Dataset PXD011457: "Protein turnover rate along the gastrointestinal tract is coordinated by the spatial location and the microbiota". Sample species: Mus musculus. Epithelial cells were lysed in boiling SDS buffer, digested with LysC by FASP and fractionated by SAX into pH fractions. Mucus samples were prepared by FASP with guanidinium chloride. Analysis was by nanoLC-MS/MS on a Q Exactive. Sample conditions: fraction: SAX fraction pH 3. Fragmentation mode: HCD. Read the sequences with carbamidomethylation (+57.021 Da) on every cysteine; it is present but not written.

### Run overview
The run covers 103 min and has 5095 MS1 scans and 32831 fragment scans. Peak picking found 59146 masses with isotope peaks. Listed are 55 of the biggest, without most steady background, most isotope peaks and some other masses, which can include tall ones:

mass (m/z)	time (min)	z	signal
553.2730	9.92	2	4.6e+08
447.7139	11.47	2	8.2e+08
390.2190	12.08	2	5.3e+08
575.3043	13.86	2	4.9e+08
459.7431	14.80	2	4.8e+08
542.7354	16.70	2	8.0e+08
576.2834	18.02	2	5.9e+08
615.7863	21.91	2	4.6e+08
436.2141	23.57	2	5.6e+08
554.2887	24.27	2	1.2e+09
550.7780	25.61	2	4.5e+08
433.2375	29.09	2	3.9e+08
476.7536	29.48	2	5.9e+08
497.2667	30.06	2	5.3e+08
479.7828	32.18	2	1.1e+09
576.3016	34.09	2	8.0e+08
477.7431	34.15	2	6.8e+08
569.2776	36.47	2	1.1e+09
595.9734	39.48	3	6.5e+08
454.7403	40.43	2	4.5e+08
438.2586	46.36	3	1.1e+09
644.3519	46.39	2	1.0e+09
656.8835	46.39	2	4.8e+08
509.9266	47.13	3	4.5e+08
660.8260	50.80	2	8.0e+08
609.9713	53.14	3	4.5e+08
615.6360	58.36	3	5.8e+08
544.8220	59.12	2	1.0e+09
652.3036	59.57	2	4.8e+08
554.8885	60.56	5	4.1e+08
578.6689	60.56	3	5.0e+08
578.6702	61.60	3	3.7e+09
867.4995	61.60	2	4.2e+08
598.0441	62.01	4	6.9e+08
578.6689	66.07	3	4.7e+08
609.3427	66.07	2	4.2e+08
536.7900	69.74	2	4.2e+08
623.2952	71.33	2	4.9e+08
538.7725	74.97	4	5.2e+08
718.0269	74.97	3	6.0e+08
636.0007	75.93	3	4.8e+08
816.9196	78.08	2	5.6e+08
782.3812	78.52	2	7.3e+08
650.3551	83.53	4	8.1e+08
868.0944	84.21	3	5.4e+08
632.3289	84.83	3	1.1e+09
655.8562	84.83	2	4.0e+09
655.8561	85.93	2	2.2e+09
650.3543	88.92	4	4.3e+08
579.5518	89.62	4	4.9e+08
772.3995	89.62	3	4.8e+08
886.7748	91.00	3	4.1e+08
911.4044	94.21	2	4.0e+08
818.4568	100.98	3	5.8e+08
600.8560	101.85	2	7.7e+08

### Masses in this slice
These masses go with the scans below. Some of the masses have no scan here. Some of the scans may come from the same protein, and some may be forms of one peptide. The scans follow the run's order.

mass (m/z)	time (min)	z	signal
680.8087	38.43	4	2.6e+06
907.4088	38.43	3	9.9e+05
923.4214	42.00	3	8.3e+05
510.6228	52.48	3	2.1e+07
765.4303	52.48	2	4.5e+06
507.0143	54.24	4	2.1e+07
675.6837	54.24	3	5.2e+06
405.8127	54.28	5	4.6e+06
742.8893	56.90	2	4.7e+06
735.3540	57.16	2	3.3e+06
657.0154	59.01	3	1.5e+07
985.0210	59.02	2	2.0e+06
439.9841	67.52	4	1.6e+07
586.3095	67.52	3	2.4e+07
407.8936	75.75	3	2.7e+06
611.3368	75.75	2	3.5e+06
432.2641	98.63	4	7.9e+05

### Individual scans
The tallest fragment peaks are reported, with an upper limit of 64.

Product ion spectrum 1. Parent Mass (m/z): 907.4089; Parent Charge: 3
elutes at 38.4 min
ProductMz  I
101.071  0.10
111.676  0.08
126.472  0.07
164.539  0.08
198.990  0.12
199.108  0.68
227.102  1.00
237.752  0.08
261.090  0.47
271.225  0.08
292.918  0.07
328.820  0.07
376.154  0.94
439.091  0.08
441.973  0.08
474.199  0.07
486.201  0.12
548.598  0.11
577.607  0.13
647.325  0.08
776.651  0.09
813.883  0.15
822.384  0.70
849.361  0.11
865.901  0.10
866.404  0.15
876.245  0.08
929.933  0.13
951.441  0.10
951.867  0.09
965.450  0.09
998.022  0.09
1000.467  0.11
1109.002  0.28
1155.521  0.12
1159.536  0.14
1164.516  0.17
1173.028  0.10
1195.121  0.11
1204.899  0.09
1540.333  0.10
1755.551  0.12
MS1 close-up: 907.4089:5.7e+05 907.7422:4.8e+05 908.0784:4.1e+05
ID: QRTNFHQRFESPDSQASAEQPEM
Probability: 90%
Protein: Vacuolar protein sorting-associated protein 26A (Vps26a, P40336)
Annotation: int(PE) (227.10) | y3 (376.15) | b13^2 (822.38) | int(PE-CO) (199.11) | y2-H2O (261.09) | b19^2 (1109.00) | b20-NH3^2 (1164.52) | b13-NH3^2 (813.88) | b14^2 isotope (866.40) | b15^2 (929.93) | y4-H2O (486.20) | b20^2 (1173.03) | b14^2 (865.90) | a1 (101.07) | b16^2 (965.45) | b5 (647.33)

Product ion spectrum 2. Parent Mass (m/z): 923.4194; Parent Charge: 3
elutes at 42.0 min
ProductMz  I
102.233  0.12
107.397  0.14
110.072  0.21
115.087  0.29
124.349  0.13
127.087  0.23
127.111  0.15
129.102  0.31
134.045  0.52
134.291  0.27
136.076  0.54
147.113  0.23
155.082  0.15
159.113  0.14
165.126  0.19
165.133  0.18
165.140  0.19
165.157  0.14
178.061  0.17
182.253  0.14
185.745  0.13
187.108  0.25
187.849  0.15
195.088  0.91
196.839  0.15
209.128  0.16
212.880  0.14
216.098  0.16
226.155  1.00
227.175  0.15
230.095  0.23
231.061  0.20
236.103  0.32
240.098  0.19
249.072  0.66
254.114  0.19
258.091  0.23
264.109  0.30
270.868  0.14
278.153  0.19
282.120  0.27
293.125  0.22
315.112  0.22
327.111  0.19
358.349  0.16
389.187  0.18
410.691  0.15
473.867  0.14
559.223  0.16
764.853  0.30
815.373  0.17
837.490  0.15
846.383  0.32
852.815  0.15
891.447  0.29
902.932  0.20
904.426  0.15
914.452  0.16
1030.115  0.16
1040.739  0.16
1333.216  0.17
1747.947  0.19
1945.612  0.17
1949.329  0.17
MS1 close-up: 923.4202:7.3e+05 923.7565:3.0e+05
ID: KPHSSTTTNGTSGTNGYLLTGPCSVDD selected as M+1
Probability: 60%
Other candidates: another sequence or form (prob. 40%)
Protein: Ceramide synthase 6 (Cers6, Q8C172), if the peptide is right
Annotation: b2 (226.16) | y2 (249.07) | imm(Y) (136.08) | y1 (134.05) | b17^2 (846.38) | b16^2 (764.85) | int(GPC) (315.11) | imm(H) (110.07) | b18^2 (902.93) | y2-H2O (231.06) | b2-NH3 (209.13)

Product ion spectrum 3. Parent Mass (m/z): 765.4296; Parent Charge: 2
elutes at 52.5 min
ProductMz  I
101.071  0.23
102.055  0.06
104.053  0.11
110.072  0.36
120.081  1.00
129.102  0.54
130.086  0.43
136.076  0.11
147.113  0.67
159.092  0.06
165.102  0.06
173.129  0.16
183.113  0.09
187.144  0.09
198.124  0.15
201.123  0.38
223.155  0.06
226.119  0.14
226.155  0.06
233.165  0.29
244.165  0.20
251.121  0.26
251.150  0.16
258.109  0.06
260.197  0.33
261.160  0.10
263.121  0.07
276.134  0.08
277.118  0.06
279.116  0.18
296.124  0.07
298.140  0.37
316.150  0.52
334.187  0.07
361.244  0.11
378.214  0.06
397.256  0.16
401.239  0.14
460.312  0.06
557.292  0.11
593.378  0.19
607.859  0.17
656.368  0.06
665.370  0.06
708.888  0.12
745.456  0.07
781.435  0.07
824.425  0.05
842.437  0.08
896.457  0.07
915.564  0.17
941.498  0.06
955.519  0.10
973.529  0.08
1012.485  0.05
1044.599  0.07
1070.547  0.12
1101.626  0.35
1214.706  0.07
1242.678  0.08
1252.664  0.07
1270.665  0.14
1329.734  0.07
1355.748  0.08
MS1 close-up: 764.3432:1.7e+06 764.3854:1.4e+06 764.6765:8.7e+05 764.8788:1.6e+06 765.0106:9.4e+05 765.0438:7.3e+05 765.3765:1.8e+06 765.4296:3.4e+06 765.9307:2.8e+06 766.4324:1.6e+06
ID: LSDIGEGIREVTIK
Probability: 99%
Protein: Lipoamide acyltransferase component of branched-chain alpha-keto acid dehydrogenase complex, mitochondrial (Dbt, P53395)
Annotation: y1 (147.11) | y1-H2O (129.10) | b3 (316.15) | y1-NH3 (130.09) | b2 (201.12) | b3-H2O (298.14) | y10 (1101.63) | y2 (260.20) | y8 (915.56) | y11^2 (607.86) | a2 (173.13) | b12 (1270.67) | y13^2 (708.89) | b10 (1070.55) | y3 (361.24) | b2-H2O (183.11) | y6 (745.46) | y9 (1044.60) | y12 (1329.73) | y11 (1214.71) | y4 (460.31) | y12^2 (665.37) | imm(E) (102.06) | b9 (941.50) | y12-H2O^2 (656.37)

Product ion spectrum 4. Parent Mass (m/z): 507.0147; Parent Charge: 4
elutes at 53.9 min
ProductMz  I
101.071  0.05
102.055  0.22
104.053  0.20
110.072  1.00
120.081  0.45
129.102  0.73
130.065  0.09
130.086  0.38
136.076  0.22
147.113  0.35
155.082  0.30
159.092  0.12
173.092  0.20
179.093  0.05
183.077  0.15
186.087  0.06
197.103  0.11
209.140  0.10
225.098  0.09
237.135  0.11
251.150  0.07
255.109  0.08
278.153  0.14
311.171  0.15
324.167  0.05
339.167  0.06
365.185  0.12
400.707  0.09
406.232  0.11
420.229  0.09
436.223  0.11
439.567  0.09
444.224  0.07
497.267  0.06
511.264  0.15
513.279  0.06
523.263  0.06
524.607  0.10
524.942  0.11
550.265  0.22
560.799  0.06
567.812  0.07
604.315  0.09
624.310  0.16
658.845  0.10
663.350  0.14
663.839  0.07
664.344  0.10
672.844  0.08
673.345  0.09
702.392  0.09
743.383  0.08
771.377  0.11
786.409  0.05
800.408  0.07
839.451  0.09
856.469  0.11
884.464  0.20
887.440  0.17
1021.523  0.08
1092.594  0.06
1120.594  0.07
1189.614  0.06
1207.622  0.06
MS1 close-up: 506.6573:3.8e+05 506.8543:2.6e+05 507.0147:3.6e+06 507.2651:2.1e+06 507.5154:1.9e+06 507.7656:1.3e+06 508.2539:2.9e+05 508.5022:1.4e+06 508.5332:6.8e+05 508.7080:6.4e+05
ID: EAGVERFIHVSHLNASMK
Probability: 99%
Protein: NADH dehydrogenase [ubiquinone] 1 alpha subcomplex subunit 9, mitochondrial (Ndufa9, Q9DC69)
Annotation: imm(H) (110.07) | y1-H2O (129.10) | imm(F) (120.08) | y1-NH3 (130.09) | y1 (147.11) | a1 (102.06) | y5 (550.27) | imm(M) (104.05) | y15^2 (884.46) | a2 (173.09) | y8 (887.44) | b6-H2O (624.31) | b2-H2O (183.08) | b9-H2O^2 (511.26) | y2 (278.15) | y6 (663.35) | y3 (365.19) | b7-H2O (771.38) | int(HV) (237.14) | int(SH-CO) (197.10) | y4 (436.22) | int(HV-CO) (209.14) | y7^2 (400.71) | b11-H2O^2 (604.32) | int(SH) (225.10) | b12-H2O^2 isotope (673.35) | b12-H2O^2 (672.84) | b9-H2O (1021.52) | b10-H2O (1120.59) | y7 (800.41) | int(IH) (251.15) | y8^2 (444.22) | int(NA) (186.09) | b11-H2O (1207.62) | b4-H2O (339.17) | b10-H2O^2 (560.80) | b14-H2O^2 (786.41) | int(HVS) (324.17)

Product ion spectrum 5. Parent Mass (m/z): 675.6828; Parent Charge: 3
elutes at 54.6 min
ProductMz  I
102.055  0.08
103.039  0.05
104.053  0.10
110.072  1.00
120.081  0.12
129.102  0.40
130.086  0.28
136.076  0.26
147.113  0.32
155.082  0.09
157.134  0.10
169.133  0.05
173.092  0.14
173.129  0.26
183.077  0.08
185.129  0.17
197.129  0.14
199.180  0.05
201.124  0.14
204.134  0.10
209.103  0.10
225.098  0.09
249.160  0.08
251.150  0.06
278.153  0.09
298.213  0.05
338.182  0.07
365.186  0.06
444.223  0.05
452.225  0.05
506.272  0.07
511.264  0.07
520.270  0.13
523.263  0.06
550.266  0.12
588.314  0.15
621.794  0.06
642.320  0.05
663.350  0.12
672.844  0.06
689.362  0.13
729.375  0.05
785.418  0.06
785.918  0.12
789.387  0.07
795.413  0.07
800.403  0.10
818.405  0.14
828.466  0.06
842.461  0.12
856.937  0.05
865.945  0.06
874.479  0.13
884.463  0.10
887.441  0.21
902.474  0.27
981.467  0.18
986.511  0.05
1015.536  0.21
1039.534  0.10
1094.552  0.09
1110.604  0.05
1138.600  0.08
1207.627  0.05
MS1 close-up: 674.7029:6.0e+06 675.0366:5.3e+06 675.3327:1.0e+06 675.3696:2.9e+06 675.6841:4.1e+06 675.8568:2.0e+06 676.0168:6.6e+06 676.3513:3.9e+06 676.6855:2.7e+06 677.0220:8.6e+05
The same neutral mass as scan 4, in a different charge state. Shared peaks include that scan's y2, y3, y5, y6, y7, y8, y8^2 and y15^2.
ID: EAGVERFIHVSHLNASMK
Probability: 99%
Protein: NADH dehydrogenase [ubiquinone] 1 alpha subcomplex subunit 9, mitochondrial (Ndufa9, Q9DC69)
Annotation: imm(H) (110.07) | y1-H2O (129.10) | y1 (147.11) | y1-NH3 (130.09) | b8 (902.47) | y8 (887.44) | a2 (173.09) | a8 (874.48) | b9^2 (520.27) | imm(F) (120.08) | y6 (663.35) | y5 (550.27) | y15^2 (884.46) | b9 (1039.53) | y7 (800.40) | imm(M) (104.05) | int(SH) (225.10) | y2 (278.15) | b2-H2O (183.08) | a1 (102.06) | b10 (1138.60) | b14^2 (795.41) | int(SHL) (338.18) | b9-H2O^2 (511.26) | b7 (789.39) | b12-H2O^2 (672.84) | int(IH) (251.15) | y3 (365.19) | y9 (986.51) | b11-H2O (1207.63) | int(SHLN) (452.23) | b6 (642.32) | y8^2 (444.22) | a10 (1110.60)

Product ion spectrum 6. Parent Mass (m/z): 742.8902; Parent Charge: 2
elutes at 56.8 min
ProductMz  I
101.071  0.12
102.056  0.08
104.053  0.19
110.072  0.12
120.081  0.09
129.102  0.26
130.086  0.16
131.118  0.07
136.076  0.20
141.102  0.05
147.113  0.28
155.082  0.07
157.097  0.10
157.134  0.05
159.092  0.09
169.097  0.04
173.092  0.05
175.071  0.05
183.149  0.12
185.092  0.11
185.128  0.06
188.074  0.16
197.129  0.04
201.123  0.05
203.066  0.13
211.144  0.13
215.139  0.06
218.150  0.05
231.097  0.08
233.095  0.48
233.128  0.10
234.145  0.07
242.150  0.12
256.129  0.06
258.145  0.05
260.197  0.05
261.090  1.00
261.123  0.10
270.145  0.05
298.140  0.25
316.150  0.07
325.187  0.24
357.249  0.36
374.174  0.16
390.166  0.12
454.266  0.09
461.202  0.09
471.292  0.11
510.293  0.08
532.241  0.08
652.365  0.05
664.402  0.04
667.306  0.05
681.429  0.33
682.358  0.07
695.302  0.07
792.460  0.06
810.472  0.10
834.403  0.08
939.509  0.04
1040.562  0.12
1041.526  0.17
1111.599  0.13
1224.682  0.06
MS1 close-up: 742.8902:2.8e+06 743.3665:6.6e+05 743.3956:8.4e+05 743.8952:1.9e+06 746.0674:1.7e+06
ID: MEIATEEPLNPIK
Probability: 99%
Protein: Inorganic pyrophosphatase 2, mitochondrial (Ppa2, Q91VM9)
Annotation: b2 (261.09) | a2 (233.10) | y3 (357.25) | y6 (681.43) | y1 (147.11) | y1-H2O (129.10) | int(PLN) (325.19) | imm(M) (104.05) | y1-NH3 (130.09) | b3 (374.17) | int(PL) (211.14) | y10 (1111.60) | y9 (1040.56) | int(PL-CO) (183.15) | y4 (471.29) | y7 (810.47) | y4-NH3 (454.27) | int(TE) (231.10) | imm(E) (102.06) | int(AT-H2O) (155.08) | y7-H2O (792.46) | y11 (1224.68) | int(IA) (185.13) | int(AT) (173.09) | int(IA-CO) (157.13) | y2 (260.20) | y8 (939.51) | y6-NH3 (664.40)
Likely also present: DSLQPYEAAYLSK (2+, m/z 742.87): b2 (203.07) | y2 (234.15) | b3 (316.15) | y4 (510.29) | y6 (652.37) | y9 (1041.53)

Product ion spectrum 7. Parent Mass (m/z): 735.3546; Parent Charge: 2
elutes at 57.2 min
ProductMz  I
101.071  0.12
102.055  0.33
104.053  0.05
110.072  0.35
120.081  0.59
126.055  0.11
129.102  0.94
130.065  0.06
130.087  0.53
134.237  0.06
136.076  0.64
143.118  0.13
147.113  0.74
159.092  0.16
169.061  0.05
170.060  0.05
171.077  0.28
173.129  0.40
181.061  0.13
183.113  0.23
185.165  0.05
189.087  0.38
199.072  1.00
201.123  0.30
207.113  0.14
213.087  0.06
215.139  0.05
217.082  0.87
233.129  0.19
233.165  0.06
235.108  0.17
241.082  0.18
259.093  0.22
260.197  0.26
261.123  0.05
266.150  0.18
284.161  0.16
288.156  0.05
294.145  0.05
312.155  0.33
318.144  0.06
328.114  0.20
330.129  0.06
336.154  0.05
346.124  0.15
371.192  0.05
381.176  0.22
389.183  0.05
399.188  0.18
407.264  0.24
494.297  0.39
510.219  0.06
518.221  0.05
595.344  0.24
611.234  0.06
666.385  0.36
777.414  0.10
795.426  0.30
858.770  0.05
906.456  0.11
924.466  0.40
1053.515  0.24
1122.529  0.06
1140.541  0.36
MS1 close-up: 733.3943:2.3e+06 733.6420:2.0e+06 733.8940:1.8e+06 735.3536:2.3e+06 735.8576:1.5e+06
ID: ESLSEEEATSFIK
Probability: 99%
Protein: Death-associated protein kinase 2 (Dapk2, Q8VDF3)
Annotation: b2-H2O (199.07) | y1-H2O (129.10) | b2 (217.08) | y1 (147.11) | imm(F) (120.08) | y1-NH3 (130.09) | y8 (924.47) | int(SL-CO) (173.13) | y4 (494.30) | a2 (189.09) | y6 (666.39) | y10 (1140.54) | a1 (102.06) | b3-H2O (312.16) | int(SL) (201.12) | y7 (795.43) | y2 (260.20) | y5 (595.34) | y3 (407.26) | y9 (1053.52) | int(SL-H2O) (183.11) | int(EE) (259.09) | int(SEE-H2O) (328.11) | b4-H2O (399.19) | int(EE-H2O) (241.08) | int(SF) (235.11) | int(SEE) (346.12) | int(SF-CO) (207.11) | y8-H2O (906.46) | y7-H2O (777.41) | int(EEA) (330.13) | y10-H2O (1122.53) | int(TSF-H2O) (318.14) | int(TSF) (336.15) | int(SLS) (288.16)

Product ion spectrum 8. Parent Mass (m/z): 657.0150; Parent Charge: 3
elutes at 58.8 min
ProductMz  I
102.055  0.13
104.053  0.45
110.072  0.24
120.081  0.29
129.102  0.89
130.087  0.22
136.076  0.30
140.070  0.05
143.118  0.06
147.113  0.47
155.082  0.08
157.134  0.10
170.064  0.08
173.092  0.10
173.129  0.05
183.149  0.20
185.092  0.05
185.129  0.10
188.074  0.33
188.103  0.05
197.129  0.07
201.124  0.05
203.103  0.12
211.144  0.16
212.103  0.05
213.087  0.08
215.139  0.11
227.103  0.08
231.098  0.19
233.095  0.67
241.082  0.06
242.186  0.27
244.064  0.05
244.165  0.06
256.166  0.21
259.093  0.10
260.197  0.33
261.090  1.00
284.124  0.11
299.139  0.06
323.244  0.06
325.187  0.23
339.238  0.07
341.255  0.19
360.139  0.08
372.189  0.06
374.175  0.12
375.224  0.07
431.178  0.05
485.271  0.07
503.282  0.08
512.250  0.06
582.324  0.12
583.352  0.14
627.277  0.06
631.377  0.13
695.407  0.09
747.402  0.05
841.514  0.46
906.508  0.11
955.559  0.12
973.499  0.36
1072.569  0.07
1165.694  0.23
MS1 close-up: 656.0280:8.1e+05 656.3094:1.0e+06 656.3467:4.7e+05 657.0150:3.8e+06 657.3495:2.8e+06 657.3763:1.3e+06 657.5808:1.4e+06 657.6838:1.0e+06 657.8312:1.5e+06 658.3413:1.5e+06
Relative to scan 6, this peptide measures about 484.26 Da heavier. Shared peaks include scan 6's b2, b3, y1 and y2. Moved by the same mass: that scan's y3 to 841.51 (y7 here), y4 to 955.56 (y8 here), y6 to 1165.69 (y10 here).
ID: MEIATEEPLNPIKQDIK
Probability: 99%
Protein: Inorganic pyrophosphatase 2, mitochondrial (Ppa2, Q91VM9)
Annotation: b2 (261.09) | y1-H2O (129.10) | a2 (233.10) | y1 (147.11) | y7 (841.51) | imm(M) (104.05) | y2 (260.20) | y2-H2O (242.19) | y10 (1165.69) | int(PLN) (325.19) | y1-NH3 (130.09) | int(PL-CO) (183.15) | int(TE) (231.10) | int(PL) (211.14) | y10^2 (583.35) | imm(E) (102.06) | y5 (631.38) | int(TE-CO) (203.10) | b3 (374.18) | int(PIKQD) (582.32) | y8 (955.56) | int(IA) (185.13) | int(EE) (259.09) | int(IA-CO) (157.13) | int(AT) (173.09) | int(PIKQDI) (695.41) | int(EP) (227.10) | y4 (503.28) | int(AT-H2O) (155.08) | int(TEE) (360.14) | int(TE-H2O) (213.09) | y4-H2O (485.27) | y3 (375.22) | int(PIK) (339.24) | int(EE-H2O) (241.08) | int(KQD) (372.19) | int(NP) (212.10) | int(ATEE) (431.18)

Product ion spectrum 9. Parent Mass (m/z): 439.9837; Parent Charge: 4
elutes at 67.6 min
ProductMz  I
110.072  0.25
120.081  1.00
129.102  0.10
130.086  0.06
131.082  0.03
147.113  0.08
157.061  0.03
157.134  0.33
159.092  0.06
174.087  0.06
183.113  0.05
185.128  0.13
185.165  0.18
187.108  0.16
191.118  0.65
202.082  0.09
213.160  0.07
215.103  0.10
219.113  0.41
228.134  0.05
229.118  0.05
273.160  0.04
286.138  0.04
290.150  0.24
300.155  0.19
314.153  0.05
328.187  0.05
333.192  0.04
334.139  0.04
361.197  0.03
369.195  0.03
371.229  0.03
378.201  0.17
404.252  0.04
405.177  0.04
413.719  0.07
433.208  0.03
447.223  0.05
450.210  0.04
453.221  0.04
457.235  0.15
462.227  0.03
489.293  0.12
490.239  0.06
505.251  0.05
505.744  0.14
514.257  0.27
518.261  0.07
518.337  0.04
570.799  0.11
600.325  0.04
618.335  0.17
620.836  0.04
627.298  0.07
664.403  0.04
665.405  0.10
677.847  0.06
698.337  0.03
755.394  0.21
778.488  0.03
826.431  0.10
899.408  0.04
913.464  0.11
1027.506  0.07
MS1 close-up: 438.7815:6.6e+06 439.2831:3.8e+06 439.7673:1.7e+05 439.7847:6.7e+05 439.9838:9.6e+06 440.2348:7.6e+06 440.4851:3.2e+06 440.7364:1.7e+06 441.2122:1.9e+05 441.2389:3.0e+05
ID: AFALDVINSAHERWK
Probability: 99%
Protein: Inorganic pyrophosphatase 2, mitochondrial (Ppa2, Q91VM9)
Annotation: imm(F) (120.08) | a2 (191.12) | b2 (219.11) | int(AL-CO) (157.13) | y8^2 (514.26) | imm(H) (110.07) | b3 (290.15) | y5 (755.39) | int(ALD) (300.16) | int(VI-CO) (185.17) | y4 (618.34) | y5^2 (378.20) | int(DV-CO) (187.11) | y7^2 (457.24) | y8-NH3^2 (505.74) | int(AL) (185.13) | y3 (489.29) | y9^2 (570.80) | y7 (913.46) | y1-H2O (129.10) | int(DV) (215.10) | y6 (826.43) | int(NS) (202.08) | y1 (147.11) | b5 (518.26) | y8 (1027.51) | y6^2 (413.72) | int(VI) (213.16) | y1-NH3 (130.09) | imm(W) (159.09) | y11^2 (677.85) | int(NS-CO) (174.09) | int(LD) (229.12) | int(FALD) (447.22) | y8-H2O^2 (505.25) | int(IN) (228.13) | int(LDV) (328.19) | y2 (333.19) | y4-H2O (600.33) | y5-H2O^2 (369.20)

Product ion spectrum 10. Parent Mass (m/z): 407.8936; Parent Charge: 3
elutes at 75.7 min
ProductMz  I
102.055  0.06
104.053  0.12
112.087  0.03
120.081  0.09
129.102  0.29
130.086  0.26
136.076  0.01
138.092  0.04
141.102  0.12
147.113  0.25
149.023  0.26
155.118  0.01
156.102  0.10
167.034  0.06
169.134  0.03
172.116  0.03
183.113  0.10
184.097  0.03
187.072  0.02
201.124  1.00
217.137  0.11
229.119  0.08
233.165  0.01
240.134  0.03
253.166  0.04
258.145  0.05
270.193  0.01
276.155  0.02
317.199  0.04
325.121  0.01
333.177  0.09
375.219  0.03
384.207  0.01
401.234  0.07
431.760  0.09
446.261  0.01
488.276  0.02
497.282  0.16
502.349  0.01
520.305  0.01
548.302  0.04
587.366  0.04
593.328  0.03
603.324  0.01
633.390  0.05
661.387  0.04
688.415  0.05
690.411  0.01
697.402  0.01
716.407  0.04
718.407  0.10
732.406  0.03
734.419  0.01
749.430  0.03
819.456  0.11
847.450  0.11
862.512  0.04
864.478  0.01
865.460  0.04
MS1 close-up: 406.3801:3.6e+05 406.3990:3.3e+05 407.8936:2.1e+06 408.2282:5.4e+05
ID: DLMLRFLGEK
Probability: 99%
Protein: Trafficking protein particle complex subunit 12 (Trappc12, Q8K2L8)
Annotation: a2 (201.12) | y1-H2O (129.10) | y1-NH3 (130.09) | y1 (147.11) | y8^2 (497.28) | imm(M) (104.05) | y3 (333.18) | imm(F) (120.08) | y7^2 (431.76) | b2 (229.12) | int(MLR) (401.23) | imm(E) (102.06) | y2-H2O (258.15) | y7 (862.51) | int(MLRF) (548.30) | y6 (749.43) | y5 (593.33) | y6^2 (375.22) | y6-NH3 (732.41) | imm(R-NH3) (112.09) | y2 (276.16) | int(GE) (187.07) | y8-H2O^2 (488.28) | y4 (446.26) | int(LR) (270.19)

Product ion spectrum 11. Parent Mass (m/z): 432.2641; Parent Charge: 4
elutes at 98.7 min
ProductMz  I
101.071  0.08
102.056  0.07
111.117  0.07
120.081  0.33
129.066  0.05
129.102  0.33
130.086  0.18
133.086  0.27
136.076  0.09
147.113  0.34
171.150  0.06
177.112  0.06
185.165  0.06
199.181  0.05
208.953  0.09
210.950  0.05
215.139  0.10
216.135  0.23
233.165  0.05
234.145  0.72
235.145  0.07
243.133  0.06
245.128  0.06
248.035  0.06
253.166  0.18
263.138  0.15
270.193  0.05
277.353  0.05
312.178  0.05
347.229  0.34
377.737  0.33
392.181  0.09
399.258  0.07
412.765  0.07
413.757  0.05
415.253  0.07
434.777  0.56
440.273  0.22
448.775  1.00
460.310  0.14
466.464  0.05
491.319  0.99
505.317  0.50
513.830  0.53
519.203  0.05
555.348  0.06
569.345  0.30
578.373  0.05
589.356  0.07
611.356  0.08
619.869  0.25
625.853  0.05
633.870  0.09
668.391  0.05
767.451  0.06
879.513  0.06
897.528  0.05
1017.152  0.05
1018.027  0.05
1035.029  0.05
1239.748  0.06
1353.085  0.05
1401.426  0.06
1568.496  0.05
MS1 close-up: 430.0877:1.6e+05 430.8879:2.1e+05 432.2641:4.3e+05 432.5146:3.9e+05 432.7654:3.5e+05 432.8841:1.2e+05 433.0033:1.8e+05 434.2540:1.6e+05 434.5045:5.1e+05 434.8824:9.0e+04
ID: IRGSLARAALQELLSK
Probability: 99%
Protein: Small ribosomal subunit protein eS25 (Rps25, P62852)
Annotation: b9^2 (448.78) | y2 (234.15) | b10^2 (505.32) | y3 (347.23) | y1 (147.11) | y1-H2O (129.10) | b7^2 (377.74) | b11^2 (569.35) | y2-H2O (216.14) | b2-NH3 (253.17) | y1-NH3 (130.09) | y4 (460.31) | int(EL-CO) (215.14) | b12^2 (633.87) | imm(Q) (101.07) | y5 (589.36) | imm(E) (102.06) | b9-NH3 (879.51) | int(EL) (243.13) | b2 (270.19)

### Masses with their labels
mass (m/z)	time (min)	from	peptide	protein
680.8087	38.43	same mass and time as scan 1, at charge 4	QRTNFHQRFESPDSQASAEQPEM	Vps26a
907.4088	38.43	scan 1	QRTNFHQRFESPDSQASAEQPEM	Vps26a
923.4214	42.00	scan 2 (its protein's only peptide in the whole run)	KPHSSTTTNGTSGTNGYLLTGPCSVDD selected as M+1 (uncertain)	Cers6, if the peptide is right (rests on one peptide)
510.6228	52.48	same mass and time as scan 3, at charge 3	LSDIGEGIREVTIK	Dbt
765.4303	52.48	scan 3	LSDIGEGIREVTIK	Dbt
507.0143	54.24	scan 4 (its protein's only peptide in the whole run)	EAGVERFIHVSHLNASMK	Ndufa9 (rests on one peptide)
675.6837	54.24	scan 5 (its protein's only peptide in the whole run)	EAGVERFIHVSHLNASMK	Ndufa9 (rests on one peptide)
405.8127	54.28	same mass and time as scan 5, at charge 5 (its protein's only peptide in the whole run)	EAGVERFIHVSHLNASMK	Ndufa9 (rests on one peptide)
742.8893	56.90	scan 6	MEIATEEPLNPIK	Ppa2
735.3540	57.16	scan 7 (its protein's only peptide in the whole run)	ESLSEEEATSFIK	Dapk2 (rests on one peptide)
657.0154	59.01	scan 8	MEIATEEPLNPIKQDIK	Ppa2
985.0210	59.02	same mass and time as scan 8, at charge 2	MEIATEEPLNPIKQDIK	Ppa2
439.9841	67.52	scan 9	AFALDVINSAHERWK	Ppa2
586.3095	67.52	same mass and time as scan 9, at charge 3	AFALDVINSAHERWK	Ppa2
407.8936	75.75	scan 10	DLMLRFLGEK	Trappc12
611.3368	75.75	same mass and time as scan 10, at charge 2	DLMLRFLGEK	Trappc12
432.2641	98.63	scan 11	IRGSLARAALQELLSK	Rps25

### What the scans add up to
- Scans 6, 8 and 9: 3 peptides of Inorganic pyrophosphatase 2, mitochondrial (Ppa2, Q91VM9). These scans cover residues 101-117 and 257-271 of its 330 residues.